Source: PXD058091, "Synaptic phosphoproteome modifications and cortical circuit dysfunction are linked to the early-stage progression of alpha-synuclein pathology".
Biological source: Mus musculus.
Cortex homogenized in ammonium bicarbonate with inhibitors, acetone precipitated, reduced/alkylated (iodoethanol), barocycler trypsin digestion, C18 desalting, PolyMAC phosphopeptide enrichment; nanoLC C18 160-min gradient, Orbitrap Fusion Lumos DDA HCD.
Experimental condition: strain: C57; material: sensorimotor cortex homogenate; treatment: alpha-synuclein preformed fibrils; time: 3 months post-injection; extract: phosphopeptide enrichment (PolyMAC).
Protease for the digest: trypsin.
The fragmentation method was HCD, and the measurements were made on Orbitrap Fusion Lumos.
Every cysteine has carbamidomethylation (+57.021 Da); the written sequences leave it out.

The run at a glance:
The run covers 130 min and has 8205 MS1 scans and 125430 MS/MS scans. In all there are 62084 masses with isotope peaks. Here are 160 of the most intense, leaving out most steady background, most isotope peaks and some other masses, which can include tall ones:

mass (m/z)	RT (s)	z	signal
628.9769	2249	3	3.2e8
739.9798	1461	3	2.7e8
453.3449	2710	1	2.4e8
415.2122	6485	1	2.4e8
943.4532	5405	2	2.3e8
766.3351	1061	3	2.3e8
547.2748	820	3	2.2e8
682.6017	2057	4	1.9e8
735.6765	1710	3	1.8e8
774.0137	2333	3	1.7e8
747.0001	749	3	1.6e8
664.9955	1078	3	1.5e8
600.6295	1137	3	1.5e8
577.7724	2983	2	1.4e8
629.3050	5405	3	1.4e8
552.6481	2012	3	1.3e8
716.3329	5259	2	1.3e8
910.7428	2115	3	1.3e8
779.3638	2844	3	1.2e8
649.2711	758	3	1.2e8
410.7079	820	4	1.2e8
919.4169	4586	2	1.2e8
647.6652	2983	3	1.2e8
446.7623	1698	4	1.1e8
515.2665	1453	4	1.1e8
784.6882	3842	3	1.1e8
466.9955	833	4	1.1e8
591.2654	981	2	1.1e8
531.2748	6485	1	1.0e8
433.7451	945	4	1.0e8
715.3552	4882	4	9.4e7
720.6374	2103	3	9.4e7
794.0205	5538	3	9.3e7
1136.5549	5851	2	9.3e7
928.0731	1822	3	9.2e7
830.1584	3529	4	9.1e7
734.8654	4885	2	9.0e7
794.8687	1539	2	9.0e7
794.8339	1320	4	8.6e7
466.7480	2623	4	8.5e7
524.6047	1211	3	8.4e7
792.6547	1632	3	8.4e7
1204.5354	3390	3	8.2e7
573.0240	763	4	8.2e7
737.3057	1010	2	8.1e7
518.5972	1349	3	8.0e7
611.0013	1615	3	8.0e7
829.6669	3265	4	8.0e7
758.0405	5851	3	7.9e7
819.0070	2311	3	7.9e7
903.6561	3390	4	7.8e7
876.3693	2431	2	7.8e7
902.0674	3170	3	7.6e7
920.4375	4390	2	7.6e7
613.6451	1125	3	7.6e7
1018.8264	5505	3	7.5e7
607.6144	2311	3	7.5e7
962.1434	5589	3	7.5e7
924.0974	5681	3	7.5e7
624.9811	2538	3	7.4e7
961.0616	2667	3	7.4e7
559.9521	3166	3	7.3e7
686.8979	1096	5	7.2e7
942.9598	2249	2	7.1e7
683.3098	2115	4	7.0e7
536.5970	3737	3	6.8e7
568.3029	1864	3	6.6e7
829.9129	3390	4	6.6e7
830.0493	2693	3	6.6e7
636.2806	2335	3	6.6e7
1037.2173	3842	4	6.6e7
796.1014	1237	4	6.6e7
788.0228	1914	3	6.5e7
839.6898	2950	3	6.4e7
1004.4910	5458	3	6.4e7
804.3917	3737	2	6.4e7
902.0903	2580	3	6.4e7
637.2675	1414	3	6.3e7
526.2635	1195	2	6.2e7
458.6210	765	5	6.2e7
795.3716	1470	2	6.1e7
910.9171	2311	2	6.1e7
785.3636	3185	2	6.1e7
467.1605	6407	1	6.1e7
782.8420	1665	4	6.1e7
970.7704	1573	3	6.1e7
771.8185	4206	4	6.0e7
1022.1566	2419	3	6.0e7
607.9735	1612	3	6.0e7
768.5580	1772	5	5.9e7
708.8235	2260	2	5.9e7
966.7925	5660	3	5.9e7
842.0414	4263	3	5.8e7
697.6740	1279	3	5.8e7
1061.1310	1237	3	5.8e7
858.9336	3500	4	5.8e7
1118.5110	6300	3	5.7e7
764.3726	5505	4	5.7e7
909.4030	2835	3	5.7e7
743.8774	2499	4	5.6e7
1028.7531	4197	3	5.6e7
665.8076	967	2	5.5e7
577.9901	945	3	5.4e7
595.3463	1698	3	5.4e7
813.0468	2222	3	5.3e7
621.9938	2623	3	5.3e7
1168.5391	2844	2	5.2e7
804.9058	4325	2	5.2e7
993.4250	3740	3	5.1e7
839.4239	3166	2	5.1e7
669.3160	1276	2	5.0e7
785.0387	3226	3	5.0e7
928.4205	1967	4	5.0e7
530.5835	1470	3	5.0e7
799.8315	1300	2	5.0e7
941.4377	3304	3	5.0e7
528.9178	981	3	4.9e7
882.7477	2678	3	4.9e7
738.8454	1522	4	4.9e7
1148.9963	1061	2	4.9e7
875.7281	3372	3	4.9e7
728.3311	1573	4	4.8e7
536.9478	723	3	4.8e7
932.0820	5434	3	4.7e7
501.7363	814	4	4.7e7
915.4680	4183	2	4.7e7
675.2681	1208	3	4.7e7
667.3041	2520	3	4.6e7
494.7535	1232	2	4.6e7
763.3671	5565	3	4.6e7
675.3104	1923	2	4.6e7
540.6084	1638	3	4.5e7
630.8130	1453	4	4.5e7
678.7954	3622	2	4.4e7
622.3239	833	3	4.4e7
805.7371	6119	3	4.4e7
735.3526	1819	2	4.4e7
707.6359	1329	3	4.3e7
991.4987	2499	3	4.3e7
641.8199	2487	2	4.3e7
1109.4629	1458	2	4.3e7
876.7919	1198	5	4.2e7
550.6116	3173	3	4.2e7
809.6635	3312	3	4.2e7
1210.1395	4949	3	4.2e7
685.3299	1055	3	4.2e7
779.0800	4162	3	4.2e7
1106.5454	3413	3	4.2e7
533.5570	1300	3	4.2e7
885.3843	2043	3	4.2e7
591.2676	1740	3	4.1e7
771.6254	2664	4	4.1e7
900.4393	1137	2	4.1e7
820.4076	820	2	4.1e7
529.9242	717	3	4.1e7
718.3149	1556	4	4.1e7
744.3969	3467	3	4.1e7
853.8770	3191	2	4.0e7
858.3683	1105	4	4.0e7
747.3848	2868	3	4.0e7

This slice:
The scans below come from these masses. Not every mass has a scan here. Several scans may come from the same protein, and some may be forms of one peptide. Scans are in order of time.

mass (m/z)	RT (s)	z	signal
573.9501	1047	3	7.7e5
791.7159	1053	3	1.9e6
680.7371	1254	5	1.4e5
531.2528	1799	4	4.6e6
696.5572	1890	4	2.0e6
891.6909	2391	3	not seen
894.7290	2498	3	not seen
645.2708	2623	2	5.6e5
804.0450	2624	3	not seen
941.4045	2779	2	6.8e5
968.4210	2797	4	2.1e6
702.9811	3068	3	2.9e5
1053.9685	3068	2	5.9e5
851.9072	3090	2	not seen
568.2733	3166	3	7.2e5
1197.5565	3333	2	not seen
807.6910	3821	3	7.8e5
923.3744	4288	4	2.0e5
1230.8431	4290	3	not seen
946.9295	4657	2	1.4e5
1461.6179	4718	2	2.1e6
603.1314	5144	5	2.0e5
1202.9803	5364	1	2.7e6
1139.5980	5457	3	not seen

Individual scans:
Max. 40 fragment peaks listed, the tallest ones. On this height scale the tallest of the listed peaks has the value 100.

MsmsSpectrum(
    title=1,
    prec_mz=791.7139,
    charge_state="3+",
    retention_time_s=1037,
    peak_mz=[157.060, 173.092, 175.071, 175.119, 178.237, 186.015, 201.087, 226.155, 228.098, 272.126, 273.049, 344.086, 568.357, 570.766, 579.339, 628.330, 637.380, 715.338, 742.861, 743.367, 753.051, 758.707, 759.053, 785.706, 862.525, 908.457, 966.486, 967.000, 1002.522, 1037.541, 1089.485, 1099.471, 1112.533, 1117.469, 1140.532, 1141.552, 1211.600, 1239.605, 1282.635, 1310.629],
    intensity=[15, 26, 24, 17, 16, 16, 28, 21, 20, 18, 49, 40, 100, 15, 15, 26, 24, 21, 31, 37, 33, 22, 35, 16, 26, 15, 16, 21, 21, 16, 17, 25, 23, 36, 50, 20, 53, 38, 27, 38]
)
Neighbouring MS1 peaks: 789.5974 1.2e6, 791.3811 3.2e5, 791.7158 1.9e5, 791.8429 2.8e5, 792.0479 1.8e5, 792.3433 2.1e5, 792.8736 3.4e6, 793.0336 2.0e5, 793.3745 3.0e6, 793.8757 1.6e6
Peptide: no confident match

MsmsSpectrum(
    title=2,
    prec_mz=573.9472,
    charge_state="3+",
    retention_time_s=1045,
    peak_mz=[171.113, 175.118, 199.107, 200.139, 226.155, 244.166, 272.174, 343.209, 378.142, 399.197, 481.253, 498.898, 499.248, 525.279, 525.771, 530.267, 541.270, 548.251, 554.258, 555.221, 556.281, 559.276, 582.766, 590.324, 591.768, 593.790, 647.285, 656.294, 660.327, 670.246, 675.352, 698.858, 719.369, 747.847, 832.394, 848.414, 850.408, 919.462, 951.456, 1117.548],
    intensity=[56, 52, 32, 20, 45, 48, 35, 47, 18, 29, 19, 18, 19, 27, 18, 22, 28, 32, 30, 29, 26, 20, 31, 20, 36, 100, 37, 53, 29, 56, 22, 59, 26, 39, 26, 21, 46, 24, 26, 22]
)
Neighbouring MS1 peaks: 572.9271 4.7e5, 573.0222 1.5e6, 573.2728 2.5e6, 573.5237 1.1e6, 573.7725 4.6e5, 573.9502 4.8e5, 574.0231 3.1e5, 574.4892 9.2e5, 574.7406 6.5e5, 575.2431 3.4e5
Peptide: PKPLS[Phospho]PTAEESAKER, probability 0.99
Protein: Protein bassoon (Bsn, O88737)
Fragment assignments: 175.118: y1 | 226.155: b2 | 378.142: internal-PLS[Phospho] | 498.898: y13^3+ | 559.276: y10^2+ | 590.324: y5 | 593.790: y11-H3PO4^2+ | 698.858: y13-H3PO4^2+ | 719.369: y6 | 747.847: y13^2+ | 848.414: y7 | 1117.548: y10

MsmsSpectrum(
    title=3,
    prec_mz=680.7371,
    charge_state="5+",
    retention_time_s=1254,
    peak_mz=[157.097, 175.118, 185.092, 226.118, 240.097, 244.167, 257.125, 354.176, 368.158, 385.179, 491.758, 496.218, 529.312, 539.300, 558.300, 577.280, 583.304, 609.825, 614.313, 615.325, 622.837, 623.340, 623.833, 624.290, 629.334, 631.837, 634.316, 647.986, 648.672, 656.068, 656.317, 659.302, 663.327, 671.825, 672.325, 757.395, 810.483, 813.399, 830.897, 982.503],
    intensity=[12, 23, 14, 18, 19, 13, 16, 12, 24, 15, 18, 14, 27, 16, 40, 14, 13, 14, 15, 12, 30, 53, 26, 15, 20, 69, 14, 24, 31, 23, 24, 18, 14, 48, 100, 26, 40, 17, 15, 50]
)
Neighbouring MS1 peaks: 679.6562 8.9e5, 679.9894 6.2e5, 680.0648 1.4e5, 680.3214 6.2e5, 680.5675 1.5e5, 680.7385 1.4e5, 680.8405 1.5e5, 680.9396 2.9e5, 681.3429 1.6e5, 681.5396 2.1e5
Peptide: QPQTQQQQQQQQQQQGLGQQAPQQAPSQAR, probability 0.60
Protein: Protein bassoon (Bsn, O88737), if the peptide is right
Fragment assignments: 175.118: y1 | 226.118: b2 | 354.176: b3 | 491.758: y9^2+ | 558.300: y5 | 629.334: y6 | 757.395: y7 | 982.503: y9

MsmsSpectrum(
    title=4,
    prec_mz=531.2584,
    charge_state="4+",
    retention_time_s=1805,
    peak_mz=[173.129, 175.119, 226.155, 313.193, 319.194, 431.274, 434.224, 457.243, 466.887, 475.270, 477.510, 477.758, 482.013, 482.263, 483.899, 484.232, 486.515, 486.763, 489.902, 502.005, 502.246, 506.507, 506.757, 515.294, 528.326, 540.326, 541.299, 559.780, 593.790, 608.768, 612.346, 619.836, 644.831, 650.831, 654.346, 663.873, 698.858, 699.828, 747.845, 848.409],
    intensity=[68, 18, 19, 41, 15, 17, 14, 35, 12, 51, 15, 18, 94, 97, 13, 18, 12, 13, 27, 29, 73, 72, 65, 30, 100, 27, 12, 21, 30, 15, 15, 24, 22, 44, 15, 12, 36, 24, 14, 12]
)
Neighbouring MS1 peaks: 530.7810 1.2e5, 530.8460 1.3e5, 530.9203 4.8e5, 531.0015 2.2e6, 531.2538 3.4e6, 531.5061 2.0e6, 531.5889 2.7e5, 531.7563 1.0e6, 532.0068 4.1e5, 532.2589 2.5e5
Peptide: SLSDPKPLS[Phospho]PTAEESAKER, probability 0.45; or SLSDPKPLSPT[Phospho]AEESAKER, probability 0.10
Protein: Protein bassoon (Bsn, O88737), if the peptide is right
Fragment assignments, assuming the first: 173.129: a2 | 175.119: y1 | 502.246: y9-NH3^2+ | 506.757: precursor-H3PO4^4+ | 593.790: y11-H3PO4^2+ | 698.858: y13-H3PO4^2+ | 747.845: y13^2+ | 848.409: y7

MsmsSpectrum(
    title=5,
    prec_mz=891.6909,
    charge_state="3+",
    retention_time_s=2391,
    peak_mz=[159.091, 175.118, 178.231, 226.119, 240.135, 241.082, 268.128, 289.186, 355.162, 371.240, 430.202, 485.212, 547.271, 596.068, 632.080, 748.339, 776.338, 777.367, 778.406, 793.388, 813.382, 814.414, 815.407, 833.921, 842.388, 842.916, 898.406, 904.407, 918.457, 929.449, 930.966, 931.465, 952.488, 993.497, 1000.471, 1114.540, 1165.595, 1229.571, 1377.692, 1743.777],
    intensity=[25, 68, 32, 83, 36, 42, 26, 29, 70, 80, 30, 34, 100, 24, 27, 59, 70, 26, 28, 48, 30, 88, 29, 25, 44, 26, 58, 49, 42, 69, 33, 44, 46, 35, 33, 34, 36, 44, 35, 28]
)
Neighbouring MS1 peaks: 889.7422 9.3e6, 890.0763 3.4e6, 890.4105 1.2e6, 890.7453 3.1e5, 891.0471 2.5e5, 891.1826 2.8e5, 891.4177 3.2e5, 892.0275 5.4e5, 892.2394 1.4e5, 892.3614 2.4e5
Peptide: RSADCSVQT[Phospho]DDEDNADWEQPVR, probability 0.90
Protein: Protein bassoon (Bsn, O88737)
Fragment assignments: 159.091: immonium W | 175.118: y1 | 355.162: internal-EQP | 371.240: y3 | 430.202: b4 | 748.339: a7 | 776.338: b7 | 814.414: y6 | 904.407: b8 | 929.449: y7 | 1000.471: y8 | 1114.540: y9 | 1229.571: y10

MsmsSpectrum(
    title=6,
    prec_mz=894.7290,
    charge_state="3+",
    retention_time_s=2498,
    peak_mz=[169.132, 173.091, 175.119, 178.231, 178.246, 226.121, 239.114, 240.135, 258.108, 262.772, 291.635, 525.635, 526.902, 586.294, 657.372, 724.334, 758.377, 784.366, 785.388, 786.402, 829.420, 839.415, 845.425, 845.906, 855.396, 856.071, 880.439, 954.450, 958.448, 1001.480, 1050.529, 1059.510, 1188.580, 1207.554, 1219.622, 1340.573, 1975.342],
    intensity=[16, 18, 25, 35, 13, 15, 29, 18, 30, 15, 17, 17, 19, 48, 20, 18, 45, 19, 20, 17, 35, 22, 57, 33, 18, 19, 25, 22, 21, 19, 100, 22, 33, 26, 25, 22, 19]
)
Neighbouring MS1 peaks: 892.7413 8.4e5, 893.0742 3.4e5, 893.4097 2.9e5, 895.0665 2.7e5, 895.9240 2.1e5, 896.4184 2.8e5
Peptide: TSSVVEEHFQGSAS[Phospho]PTEAATPAAGDR, probability 0.20; or TS[Phospho]SVVEEHFQGSASPTEAATPAAGDR, probability 0.15; or TSS[Phospho]VVEEHFQGSASPTEAATPAAGDR, probability 0.10; or T[Phospho]SSVVEEHFQGSASPTEAATPAAGDR, probability 0.05
Protein: Zinc finger ZZ-type and EF-hand domain-containing protein 1 (Zzef1, Q5SSH7), if the peptide is right
Fragment assignments, assuming the first: 175.119: y1 | 240.135: internal-PAA | 258.108: b3-H2O | 586.294: y6 | 758.377: y8 | 829.420: y9 | 958.448: y10 | 1059.510: y11

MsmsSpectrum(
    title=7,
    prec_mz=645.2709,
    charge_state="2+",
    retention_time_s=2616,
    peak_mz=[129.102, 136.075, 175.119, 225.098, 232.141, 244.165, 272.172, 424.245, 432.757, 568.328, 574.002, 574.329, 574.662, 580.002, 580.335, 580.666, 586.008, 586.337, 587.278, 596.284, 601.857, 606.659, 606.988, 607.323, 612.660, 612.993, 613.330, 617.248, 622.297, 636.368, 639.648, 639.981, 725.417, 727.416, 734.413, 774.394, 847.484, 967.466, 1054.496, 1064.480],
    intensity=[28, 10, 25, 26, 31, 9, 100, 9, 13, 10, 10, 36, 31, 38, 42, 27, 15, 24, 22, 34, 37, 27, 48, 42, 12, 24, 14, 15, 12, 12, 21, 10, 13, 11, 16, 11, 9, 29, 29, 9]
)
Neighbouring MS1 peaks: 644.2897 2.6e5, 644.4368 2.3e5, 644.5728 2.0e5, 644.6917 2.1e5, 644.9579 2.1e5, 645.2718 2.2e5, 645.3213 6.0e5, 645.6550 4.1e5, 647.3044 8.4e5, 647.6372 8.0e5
Peptide: HSYS[Phospho]LGFADGR, probability 0.98
Protein: Protein bassoon (Bsn, O88737)
Fragment assignments: 136.075: immonium Y | 175.119: y1 | 225.098: b2 | 232.141: y2 | 596.284: precursor-H3PO4^2+ | 622.297: y6 | 967.466: y9-H3PO4 | 1054.496: y10-H3PO4

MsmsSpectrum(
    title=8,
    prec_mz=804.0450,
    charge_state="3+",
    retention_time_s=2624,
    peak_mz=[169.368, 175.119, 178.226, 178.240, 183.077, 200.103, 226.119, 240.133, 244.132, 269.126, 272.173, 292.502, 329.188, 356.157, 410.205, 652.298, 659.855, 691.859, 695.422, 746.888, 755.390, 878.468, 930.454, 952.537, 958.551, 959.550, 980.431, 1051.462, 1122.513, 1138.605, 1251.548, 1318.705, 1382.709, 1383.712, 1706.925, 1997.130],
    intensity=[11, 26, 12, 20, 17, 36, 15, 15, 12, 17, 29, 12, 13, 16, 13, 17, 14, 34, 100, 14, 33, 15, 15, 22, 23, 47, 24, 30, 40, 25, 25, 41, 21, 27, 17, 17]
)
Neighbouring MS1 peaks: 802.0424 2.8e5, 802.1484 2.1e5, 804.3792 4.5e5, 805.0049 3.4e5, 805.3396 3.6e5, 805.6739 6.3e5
Peptide: AQSS[Phospho]PASATFPM[Oxidation]SVQEPPTKPR, probability 0.50; or AQS[Phospho]SPASATFPM[Oxidation]SVQEPPTKPR, probability 0.25; or AQSSPAS[Phospho]ATFPM[Oxidation]SVQEPPTKPR, probability 0.10
Protein: Histone deacetylase 4 (Hdac4, Q6NZM9)
Fragment assignments, assuming the first: 175.119: y1 | 183.077: b2-NH3 | 200.103: b2 | 269.126: b3-H2O | 272.173: y2 | 356.157: b4-H3PO4 | 659.855: y12-CH4SO^2+ | 691.859: y12^2+ | 695.422: y6 | 1318.705: y12-CH4SO | 1382.709: y12 | 1383.712: y12 isotope

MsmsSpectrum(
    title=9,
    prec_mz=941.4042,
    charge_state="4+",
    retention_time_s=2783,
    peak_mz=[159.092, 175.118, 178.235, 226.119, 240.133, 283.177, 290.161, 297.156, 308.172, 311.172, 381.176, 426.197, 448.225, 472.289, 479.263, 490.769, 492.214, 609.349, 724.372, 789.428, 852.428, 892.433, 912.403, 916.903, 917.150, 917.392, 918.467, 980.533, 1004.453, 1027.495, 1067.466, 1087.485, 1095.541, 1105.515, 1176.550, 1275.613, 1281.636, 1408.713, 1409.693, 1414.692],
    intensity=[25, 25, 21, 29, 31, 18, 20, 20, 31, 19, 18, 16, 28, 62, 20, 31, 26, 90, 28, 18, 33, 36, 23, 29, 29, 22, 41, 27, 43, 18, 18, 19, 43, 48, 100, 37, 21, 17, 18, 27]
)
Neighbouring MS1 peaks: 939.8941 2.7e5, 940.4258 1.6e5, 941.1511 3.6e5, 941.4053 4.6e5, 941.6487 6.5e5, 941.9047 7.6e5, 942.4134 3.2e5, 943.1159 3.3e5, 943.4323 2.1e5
Peptide: unknown

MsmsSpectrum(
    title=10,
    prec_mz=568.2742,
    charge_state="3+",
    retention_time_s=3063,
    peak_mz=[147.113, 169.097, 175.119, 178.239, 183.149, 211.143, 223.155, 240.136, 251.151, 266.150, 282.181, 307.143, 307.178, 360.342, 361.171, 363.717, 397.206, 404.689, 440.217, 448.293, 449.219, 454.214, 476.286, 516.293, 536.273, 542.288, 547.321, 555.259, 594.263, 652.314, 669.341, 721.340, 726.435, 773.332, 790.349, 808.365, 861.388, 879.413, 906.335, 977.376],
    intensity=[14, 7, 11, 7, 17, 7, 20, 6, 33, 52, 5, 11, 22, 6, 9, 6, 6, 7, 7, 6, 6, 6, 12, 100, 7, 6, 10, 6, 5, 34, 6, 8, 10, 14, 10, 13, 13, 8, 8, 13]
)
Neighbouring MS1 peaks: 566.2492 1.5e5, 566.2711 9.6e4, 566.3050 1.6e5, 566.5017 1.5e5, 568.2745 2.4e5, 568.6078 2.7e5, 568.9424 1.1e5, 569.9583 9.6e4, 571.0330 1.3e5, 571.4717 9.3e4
Peptide: HIPPAPLASS[Phospho]PTFCK, probability 0.98
Protein: Voltage-gated potassium channel KCNC2 (Kcnc2, Q14B80)
Fragment assignments: 147.113: y1 | 169.097: internal-PA | 183.149: internal-IP-CO | 211.143: internal-IP | 223.155: a2 | 251.151: b2 | 266.150: internal-PPA | 282.181: internal-APL | 307.143: y2 | 307.178: b6^2+ | 361.171: y6-H3PO4^2+ | 363.717: b7^2+ | 404.689: y7-H3PO4^2+ | 454.214: y3 | 476.286: internal-PPAPL | 516.293: b5 | 547.321: internal-PPAPLA | 555.259: y4 | 594.263: y10^2+ | 652.314: y5 | 721.340: y6-H3PO4 | 726.435: b7 | 808.365: y7-H3PO4 | 879.413: y8-H3PO4 | 906.335: y7 | 977.376: y8

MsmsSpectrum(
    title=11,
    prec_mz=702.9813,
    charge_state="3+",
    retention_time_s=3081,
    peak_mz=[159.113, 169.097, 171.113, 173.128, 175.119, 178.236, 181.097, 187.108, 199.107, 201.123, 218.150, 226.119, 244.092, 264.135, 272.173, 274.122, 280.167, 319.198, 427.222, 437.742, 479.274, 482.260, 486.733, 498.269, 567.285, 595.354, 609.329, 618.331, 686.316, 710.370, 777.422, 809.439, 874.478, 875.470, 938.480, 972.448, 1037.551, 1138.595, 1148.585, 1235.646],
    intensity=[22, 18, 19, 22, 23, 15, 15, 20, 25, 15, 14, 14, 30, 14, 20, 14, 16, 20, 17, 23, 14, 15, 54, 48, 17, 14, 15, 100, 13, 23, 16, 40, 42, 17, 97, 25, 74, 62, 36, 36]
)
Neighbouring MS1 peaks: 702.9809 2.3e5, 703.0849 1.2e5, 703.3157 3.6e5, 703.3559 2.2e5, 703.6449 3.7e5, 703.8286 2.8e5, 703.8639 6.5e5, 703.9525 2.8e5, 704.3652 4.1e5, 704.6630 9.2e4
Peptide: SVLSGDDSTGSEPPLS[Phospho]PPER, probability 0.90
Protein: Voltage-gated potassium channel KCNC2 (Kcnc2, Q14B80)
Fragment assignments: 159.113: a2 | 169.097: b2-H2O | 175.119: y1 | 187.108: b2 | 437.742: y8-H3PO4^2+ | 486.733: y8^2+ | 498.269: y4 | 567.285: y5-H3PO4 | 777.422: y7-H3PO4 | 874.478: y8-H3PO4 | 972.448: y8
Probably mixed in: GNPTVEVDLYTAK (2+, m/z 703.86): 218.150: y2 | 319.198: y3 | 482.260: y4 | 710.370: y6 | 809.439: y7 | 938.480: y8 | 1037.551: y9 | 1138.595: y10

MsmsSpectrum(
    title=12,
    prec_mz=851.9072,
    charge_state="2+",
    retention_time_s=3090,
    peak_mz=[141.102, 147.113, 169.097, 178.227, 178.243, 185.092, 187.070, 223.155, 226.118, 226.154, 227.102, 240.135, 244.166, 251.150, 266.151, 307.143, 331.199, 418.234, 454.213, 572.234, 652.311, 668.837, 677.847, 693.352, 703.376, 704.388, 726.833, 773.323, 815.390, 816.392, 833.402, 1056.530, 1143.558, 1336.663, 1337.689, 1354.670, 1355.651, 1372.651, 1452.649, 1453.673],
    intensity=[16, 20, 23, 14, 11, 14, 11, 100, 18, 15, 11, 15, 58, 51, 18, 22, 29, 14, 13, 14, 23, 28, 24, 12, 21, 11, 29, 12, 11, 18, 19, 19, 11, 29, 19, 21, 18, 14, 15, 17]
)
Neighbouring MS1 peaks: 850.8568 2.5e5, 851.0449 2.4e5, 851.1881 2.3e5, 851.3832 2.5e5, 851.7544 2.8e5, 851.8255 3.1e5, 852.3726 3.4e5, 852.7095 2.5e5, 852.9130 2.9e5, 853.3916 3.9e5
The same neutral mass as scan 10, in a different charge state and at about the same time. The peaks in common include scan 10's b2, y1, y2, y3 and y5.
Peptide: HIPPAPLASS[Phospho]PTFCK, probability 0.65; or HIPPAPLAS[Phospho]SPTFCK, probability 0.20
Protein: Voltage-gated potassium channel KCNC2 (Kcnc2, Q14B80)
Fragment assignments, assuming the first: 147.113: y1 | 223.155: a2 | 251.150: b2 | 266.151: internal-PPA | 307.143: y2 | 454.213: y3 | 652.311: y5 | 677.847: y13-H3PO4^2+ | 726.833: y13^2+ | 1354.670: y13-H3PO4 | 1452.649: y13

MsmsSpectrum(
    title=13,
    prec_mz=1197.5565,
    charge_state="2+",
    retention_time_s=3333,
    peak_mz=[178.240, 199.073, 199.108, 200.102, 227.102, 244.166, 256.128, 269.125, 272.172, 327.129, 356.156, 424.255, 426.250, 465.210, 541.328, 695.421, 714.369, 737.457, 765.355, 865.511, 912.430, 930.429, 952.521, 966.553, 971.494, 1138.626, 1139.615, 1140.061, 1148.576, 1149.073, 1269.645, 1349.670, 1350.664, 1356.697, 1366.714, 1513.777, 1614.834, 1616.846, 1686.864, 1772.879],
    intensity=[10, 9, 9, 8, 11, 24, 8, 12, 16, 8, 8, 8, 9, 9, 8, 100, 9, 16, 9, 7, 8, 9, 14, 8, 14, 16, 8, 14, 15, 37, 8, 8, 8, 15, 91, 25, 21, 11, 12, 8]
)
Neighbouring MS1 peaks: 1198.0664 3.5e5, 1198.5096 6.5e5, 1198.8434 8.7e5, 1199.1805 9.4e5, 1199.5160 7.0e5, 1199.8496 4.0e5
Peptide: AQSS[Phospho]PASATFPMSVQEPPTKPR, probability 0.60; or AQS[Phospho]SPASATFPMSVQEPPTKPR, probability 0.25
Protein: Histone deacetylase 4 (Hdac4, Q6NZM9)
Fragment assignments, assuming the first: 199.108: internal-PT | 200.102: b2 | 227.102: internal-EP | 256.128: internal-PAS | 269.125: b3-H2O | 272.172: y2 | 356.156: b4-H3PO4 | 424.255: internal-PPTK | 695.421: y6 | 930.429: b10-H3PO4 | 952.521: y8 | 1138.626: y10 | 1148.576: precursor-H3PO4^2+ | 1149.073: precursor-H3PO4^2+ isotope | 1269.645: y11 | 1349.670: y12-NH3 | 1350.664: y12-NH3 isotope | 1366.714: y12 | 1513.777: y13 | 1614.834: y14 | 1772.879: y16

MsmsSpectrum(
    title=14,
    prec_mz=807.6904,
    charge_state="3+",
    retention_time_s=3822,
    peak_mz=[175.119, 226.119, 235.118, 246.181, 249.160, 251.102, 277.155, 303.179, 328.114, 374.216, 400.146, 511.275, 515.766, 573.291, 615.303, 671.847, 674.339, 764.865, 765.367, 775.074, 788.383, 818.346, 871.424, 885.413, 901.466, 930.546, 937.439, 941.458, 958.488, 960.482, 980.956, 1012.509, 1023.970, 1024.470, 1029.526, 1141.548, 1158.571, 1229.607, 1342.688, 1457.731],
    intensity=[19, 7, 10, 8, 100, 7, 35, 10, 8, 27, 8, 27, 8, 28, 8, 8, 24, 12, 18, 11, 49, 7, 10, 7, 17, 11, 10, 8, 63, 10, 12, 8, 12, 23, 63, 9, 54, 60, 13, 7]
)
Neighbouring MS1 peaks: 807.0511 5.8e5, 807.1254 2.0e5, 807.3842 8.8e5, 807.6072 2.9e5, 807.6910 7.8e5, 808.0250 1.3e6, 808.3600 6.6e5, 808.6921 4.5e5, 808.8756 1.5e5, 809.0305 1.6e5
Peptide: LYSSMS[Phospho]DTNLAEAGLNYHAQR, probability 0.70; or LYSSMSDT[Phospho]NLAEAGLNYHAQR, probability 0.10; or LYSS[Phospho]MSDTNLAEAGLNYHAQR, probability 0.10; or LYS[Phospho]SMSDTNLAEAGLNYHAQR, probability 0.05
Protein: Protein bassoon (Bsn, O88737)
Fragment assignments, assuming the first: 175.119: y1 | 249.160: a2 | 251.102: internal-YS | 277.155: b2 | 303.179: y2 | 374.216: y3 | 511.275: y4 | 615.303: y11^2+ | 671.847: y12^2+ | 674.339: y5 | 788.383: y6 | 871.424: y16-H3PO4^2+ | 901.466: y7 | 941.458: y8-NH3 | 958.488: y8 | 1023.970: y19-H3PO4^2+ | 1024.470: y19-H3PO4^2+ isotope | 1029.526: y9 | 1141.548: y10-NH3 | 1158.571: y10 | 1229.607: y11 | 1342.688: y12

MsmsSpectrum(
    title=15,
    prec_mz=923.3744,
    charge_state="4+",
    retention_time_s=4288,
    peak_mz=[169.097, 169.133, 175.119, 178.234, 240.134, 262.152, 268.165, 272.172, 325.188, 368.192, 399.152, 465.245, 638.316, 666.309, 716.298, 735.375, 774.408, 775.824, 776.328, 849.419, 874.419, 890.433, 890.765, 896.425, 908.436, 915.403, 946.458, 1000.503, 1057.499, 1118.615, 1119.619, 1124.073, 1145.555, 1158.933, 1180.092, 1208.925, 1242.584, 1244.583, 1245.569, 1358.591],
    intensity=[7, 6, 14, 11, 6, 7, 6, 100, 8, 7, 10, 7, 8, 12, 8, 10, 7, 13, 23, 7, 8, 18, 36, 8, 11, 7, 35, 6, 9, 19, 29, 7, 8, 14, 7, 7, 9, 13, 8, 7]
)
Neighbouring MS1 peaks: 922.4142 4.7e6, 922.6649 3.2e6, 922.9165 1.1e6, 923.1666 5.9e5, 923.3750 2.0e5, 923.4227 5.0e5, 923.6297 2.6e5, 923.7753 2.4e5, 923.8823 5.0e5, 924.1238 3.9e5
Peptide: DPGEPAVLEGPTLPCCYGRGEEESEEDS[Phospho]YDPR, probability 0.40; or DPGEPAVLEGPTLPCCYGRGEEES[Phospho]EEDSYDPR, probability 0.15
Protein: Protein bassoon (Bsn, O88737), if the peptide is right
Fragment assignments, assuming the first: 175.119: y1 | 268.165: internal-PAV | 272.172: y2 | 399.152: b4 | 638.316: a7 | 666.309: b7 | 890.433: b9-H2O | 908.436: b9 | 1145.555: b12-H2O | 1158.933: y19-H3PO4^2+

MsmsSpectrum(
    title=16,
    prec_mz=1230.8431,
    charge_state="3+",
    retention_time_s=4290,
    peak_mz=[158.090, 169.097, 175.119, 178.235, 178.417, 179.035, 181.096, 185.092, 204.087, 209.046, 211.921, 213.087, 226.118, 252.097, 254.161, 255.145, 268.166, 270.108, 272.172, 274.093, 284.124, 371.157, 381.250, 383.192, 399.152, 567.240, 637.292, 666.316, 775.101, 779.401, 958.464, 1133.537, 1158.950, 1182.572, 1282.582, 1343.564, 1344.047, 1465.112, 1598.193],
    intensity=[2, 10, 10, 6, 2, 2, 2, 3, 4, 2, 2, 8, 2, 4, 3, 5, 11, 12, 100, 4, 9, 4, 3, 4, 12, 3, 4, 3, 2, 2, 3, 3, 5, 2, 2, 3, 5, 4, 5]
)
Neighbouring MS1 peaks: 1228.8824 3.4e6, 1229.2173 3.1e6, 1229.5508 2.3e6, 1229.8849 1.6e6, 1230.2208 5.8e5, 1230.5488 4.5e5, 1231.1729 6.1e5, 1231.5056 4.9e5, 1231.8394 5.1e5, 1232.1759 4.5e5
Peptide: DPGEPAVLEGPTLPCCYGRGEEES[Phospho]EEDSYDPR, probability 0.80; or DPGEPAVLEGPTLPCCYGRGEEESEEDS[Phospho]YDPR, probability 0.05
Protein: Protein bassoon (Bsn, O88737)
Fragment assignments, assuming the first: 158.090: y1-NH3 | 169.097: internal-PA | 175.119: y1 | 185.092: a2 | 213.087: b2 | 252.097: b3-H2O | 254.161: y2-H2O | 255.145: y2-NH3 | 268.166: internal-PAV | 270.108: b3 | 272.172: y2 | 284.124: internal-PGE | 371.157: a4 | 381.250: internal-PAVL | 399.152: b4 | 567.240: b6 | 637.292: y5 | 666.316: b7 | 779.401: b8 | 1158.950: y19-H3PO4^2+

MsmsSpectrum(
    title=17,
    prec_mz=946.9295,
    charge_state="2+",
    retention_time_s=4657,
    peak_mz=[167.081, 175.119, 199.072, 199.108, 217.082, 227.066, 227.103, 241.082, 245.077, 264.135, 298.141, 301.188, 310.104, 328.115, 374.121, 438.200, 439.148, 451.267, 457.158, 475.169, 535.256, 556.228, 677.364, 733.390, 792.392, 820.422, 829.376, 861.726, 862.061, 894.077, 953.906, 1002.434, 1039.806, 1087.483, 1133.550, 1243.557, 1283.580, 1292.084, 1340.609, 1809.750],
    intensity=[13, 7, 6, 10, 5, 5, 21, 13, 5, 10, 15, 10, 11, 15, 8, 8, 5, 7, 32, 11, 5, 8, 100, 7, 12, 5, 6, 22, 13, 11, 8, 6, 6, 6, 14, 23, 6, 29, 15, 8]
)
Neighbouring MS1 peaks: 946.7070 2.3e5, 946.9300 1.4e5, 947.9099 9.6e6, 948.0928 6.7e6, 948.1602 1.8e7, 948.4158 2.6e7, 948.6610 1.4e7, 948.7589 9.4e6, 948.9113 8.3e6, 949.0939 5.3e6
Peptide: PPLS[Phospho]PSTPSESPTFSPGK, probability 0.45; or PPLSPST[Phospho]PSESPTFSPGK, probability 0.10
Protein: Protein bassoon (Bsn, O88737), if the peptide is right
Fragment assignments, assuming the first: 301.188: y3 | 733.390: y7 | 820.422: y8 | 1133.550: y11

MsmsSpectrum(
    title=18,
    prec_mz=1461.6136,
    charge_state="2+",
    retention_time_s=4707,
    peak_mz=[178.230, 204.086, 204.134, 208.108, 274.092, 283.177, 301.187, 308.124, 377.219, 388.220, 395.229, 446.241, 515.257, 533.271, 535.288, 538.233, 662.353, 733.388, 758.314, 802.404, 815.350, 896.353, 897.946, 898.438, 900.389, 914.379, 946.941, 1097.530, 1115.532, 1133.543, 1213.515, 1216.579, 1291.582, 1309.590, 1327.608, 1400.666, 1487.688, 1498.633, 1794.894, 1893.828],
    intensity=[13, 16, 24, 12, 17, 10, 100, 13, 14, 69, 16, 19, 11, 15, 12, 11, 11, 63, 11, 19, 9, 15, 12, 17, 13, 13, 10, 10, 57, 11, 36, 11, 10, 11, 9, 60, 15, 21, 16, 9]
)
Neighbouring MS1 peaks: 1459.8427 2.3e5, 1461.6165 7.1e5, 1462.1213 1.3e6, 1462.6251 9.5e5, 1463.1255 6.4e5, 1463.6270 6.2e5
Peptide: GYSYFTGSS[Phospho]PPLSPSTPSES[Phospho]PTFSPGK, probability 0.70; or GYSYFTGS[Phospho]SPPLSPSTPSES[Phospho]PTFSPGK, probability 0.15; or GYSYFT[Phospho]GSSPPLSPSTPSES[Phospho]PTFSPGK, probability 0.10
Protein: Protein bassoon (Bsn, O88737)
Fragment assignments, assuming the first: 204.134: y2 | 283.177: y3-H2O | 301.187: y3 | 308.124: b3 | 388.220: y4 | 395.229: internal-PPLS | 535.288: y5 | 733.388: y7 | 758.314: b7-H2O | 802.404: y8-H3PO4 | 897.946: y18-H3PO4^2+ | 900.389: y8 | 946.941: y18^2+ | 1115.532: y11-H3PO4 | 1213.515: y11 | 1216.579: y12-H3PO4 | 1400.666: y14-H3PO4 | 1487.688: y15-H3PO4 | 1498.633: y14 | 1794.894: y18-H3PO4

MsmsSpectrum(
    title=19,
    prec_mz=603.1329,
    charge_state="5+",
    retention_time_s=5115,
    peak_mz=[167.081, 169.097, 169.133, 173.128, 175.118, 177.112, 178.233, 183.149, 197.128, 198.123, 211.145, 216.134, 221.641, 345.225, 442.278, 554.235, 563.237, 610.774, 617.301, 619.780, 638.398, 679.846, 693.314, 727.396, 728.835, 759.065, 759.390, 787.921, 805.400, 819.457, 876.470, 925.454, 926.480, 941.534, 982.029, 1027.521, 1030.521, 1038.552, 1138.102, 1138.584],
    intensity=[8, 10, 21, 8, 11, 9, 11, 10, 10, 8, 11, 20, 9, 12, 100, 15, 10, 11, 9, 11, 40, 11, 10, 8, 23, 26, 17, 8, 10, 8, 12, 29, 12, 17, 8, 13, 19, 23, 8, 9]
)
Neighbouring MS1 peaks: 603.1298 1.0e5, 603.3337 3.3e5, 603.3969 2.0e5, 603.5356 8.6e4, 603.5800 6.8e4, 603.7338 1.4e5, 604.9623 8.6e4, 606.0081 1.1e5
Peptide: SKPIPIMPAS[Phospho]PQKGHAVNLLDVPVPVAR, probability 0.55
Protein: Dynamin-1-like protein (Dnm1l, Q8K1M6), if the peptide is right
Fragment assignments: 169.097: internal-PA | 169.133: internal-VP-CO | 175.118: y1 | 183.149: internal-PI-CO | 197.128: internal-VP | 198.123: b2-H2O | 211.145: internal-PI | 216.134: b2 | 221.641: y4^2+ | 345.225: y3 | 442.278: y4 | 638.398: y6 | 759.065: b21^3+ | 1138.102: b21^2+

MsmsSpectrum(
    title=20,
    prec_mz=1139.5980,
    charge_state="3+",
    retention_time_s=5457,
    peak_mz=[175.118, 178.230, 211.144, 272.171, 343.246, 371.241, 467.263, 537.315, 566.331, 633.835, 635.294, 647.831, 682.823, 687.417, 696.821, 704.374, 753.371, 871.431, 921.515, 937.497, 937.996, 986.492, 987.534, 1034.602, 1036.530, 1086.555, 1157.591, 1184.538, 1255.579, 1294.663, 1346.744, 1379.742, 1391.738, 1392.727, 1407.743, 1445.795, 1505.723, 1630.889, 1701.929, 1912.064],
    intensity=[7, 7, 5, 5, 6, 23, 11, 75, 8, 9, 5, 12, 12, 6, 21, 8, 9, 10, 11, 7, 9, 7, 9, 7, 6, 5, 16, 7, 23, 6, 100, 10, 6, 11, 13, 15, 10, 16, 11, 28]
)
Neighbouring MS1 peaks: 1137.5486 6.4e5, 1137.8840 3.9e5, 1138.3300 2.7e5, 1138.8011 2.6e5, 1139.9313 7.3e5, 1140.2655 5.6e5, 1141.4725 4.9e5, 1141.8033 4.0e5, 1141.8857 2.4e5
Peptide: RTLPS[Phospho]PPPEEAHLPLAGQVPSQLYAASLLQR, probability 0.90
Protein: Protein bassoon (Bsn, O88737)
Fragment assignments: 175.118: y1 | 211.144: internal-LP | 343.246: a3 | 371.241: b3 | 467.263: internal-PLAGQ | 537.315: b5-H3PO4 | 566.331: internal-PLAGQV | 635.294: b5 | 647.831: b12-H3PO4^2+ | 687.417: y6 | 696.821: b12^2+ | 704.374: b13-H3PO4^2+ | 753.371: b13^2+ | 921.515: y8 | 937.497: b18-H3PO4^2+ | 937.996: b18-H3PO4^2+ isotope | 986.492: b18^2+ | 1034.602: y9 | 1086.555: b10-H3PO4 | 1157.591: b11-H3PO4 | 1184.538: b10 | 1255.579: b11 | 1294.663: b12-H3PO4 | 1346.744: y12 | 1391.738: y26^2+ | 1407.743: b13-H3PO4 | 1505.723: b13 | 1630.889: y15 | 1701.929: y16 | 1912.064: y18

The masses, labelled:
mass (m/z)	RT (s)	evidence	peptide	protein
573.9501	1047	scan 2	PKPLS[Phospho]PTAEESAKER	Bsn
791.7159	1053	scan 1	no label	-
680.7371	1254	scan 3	QPQTQQQQQQQQQQQGLGQQAPQQAPSQAR (uncertain)	Bsn, if the peptide is right
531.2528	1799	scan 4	SLSDPKPLS[Phospho]PTAEESAKER (only a guess)	Bsn, if the peptide is right
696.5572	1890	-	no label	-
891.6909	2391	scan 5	RSADCSVQT[Phospho]DDEDNADWEQPVR	Bsn
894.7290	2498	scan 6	TSSVVEEHFQGSAS[Phospho]PTEAATPAAGDR (only a guess)	Zzef1, if the peptide is right
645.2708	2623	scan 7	HSYS[Phospho]LGFADGR	Bsn
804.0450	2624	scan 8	AQSS[Phospho]PASATFPM[Oxidation]SVQEPPTKPR (site uncertain)	Hdac4
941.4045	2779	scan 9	no label	-
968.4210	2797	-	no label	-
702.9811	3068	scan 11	SVLSGDDSTGSEPPLS[Phospho]PPER	Kcnc2
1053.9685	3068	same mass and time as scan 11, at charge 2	SVLSGDDSTGSEPPLS[Phospho]PPER	Kcnc2
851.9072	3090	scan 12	HIPPAPLASS[Phospho]PTFCK (site uncertain)	Kcnc2
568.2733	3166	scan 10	HIPPAPLASS[Phospho]PTFCK	Kcnc2
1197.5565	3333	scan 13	AQSS[Phospho]PASATFPMSVQEPPTKPR (site uncertain)	Hdac4
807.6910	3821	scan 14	LYSSMS[Phospho]DTNLAEAGLNYHAQR (site uncertain)	Bsn
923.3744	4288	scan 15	DPGEPAVLEGPTLPCCYGRGEEESEEDS[Phospho]YDPR (only a guess)	Bsn, if the peptide is right
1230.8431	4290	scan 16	DPGEPAVLEGPTLPCCYGRGEEES[Phospho]EEDSYDPR (site uncertain)	Bsn
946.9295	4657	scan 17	PPLS[Phospho]PSTPSESPTFSPGK (only a guess)	Bsn, if the peptide is right
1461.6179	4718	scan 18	GYSYFTGSS[Phospho]PPLSPSTPSES[Phospho]PTFSPGK (site uncertain)	Bsn
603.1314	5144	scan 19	SKPIPIMPAS[Phospho]PQKGHAVNLLDVPVPVAR (uncertain)	Dnm1l, if the peptide is right
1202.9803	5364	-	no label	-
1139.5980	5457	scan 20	RTLPS[Phospho]PPPEEAHLPLAGQVPSQLYAASLLQR	Bsn

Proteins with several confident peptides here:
- Scans 2, 5, 7, 14, 16, 18 and 20: 7 peptides of Protein bassoon (Bsn, O88737). These scans cover residues 1474-1500, 1985-2005, 2026-2036, 2614-2635, 2862-2876, 2904-2934 and 3278-3309 of its 3942 residues. Scans 3, 4, 15 and 17 may belong here too.
- Scans 10, 11 and 12: 2 peptides of Voltage-gated potassium channel KCNC2 (Kcnc2, Q14B80). These scans cover residues 500-514 and 542-561 of its 642 residues.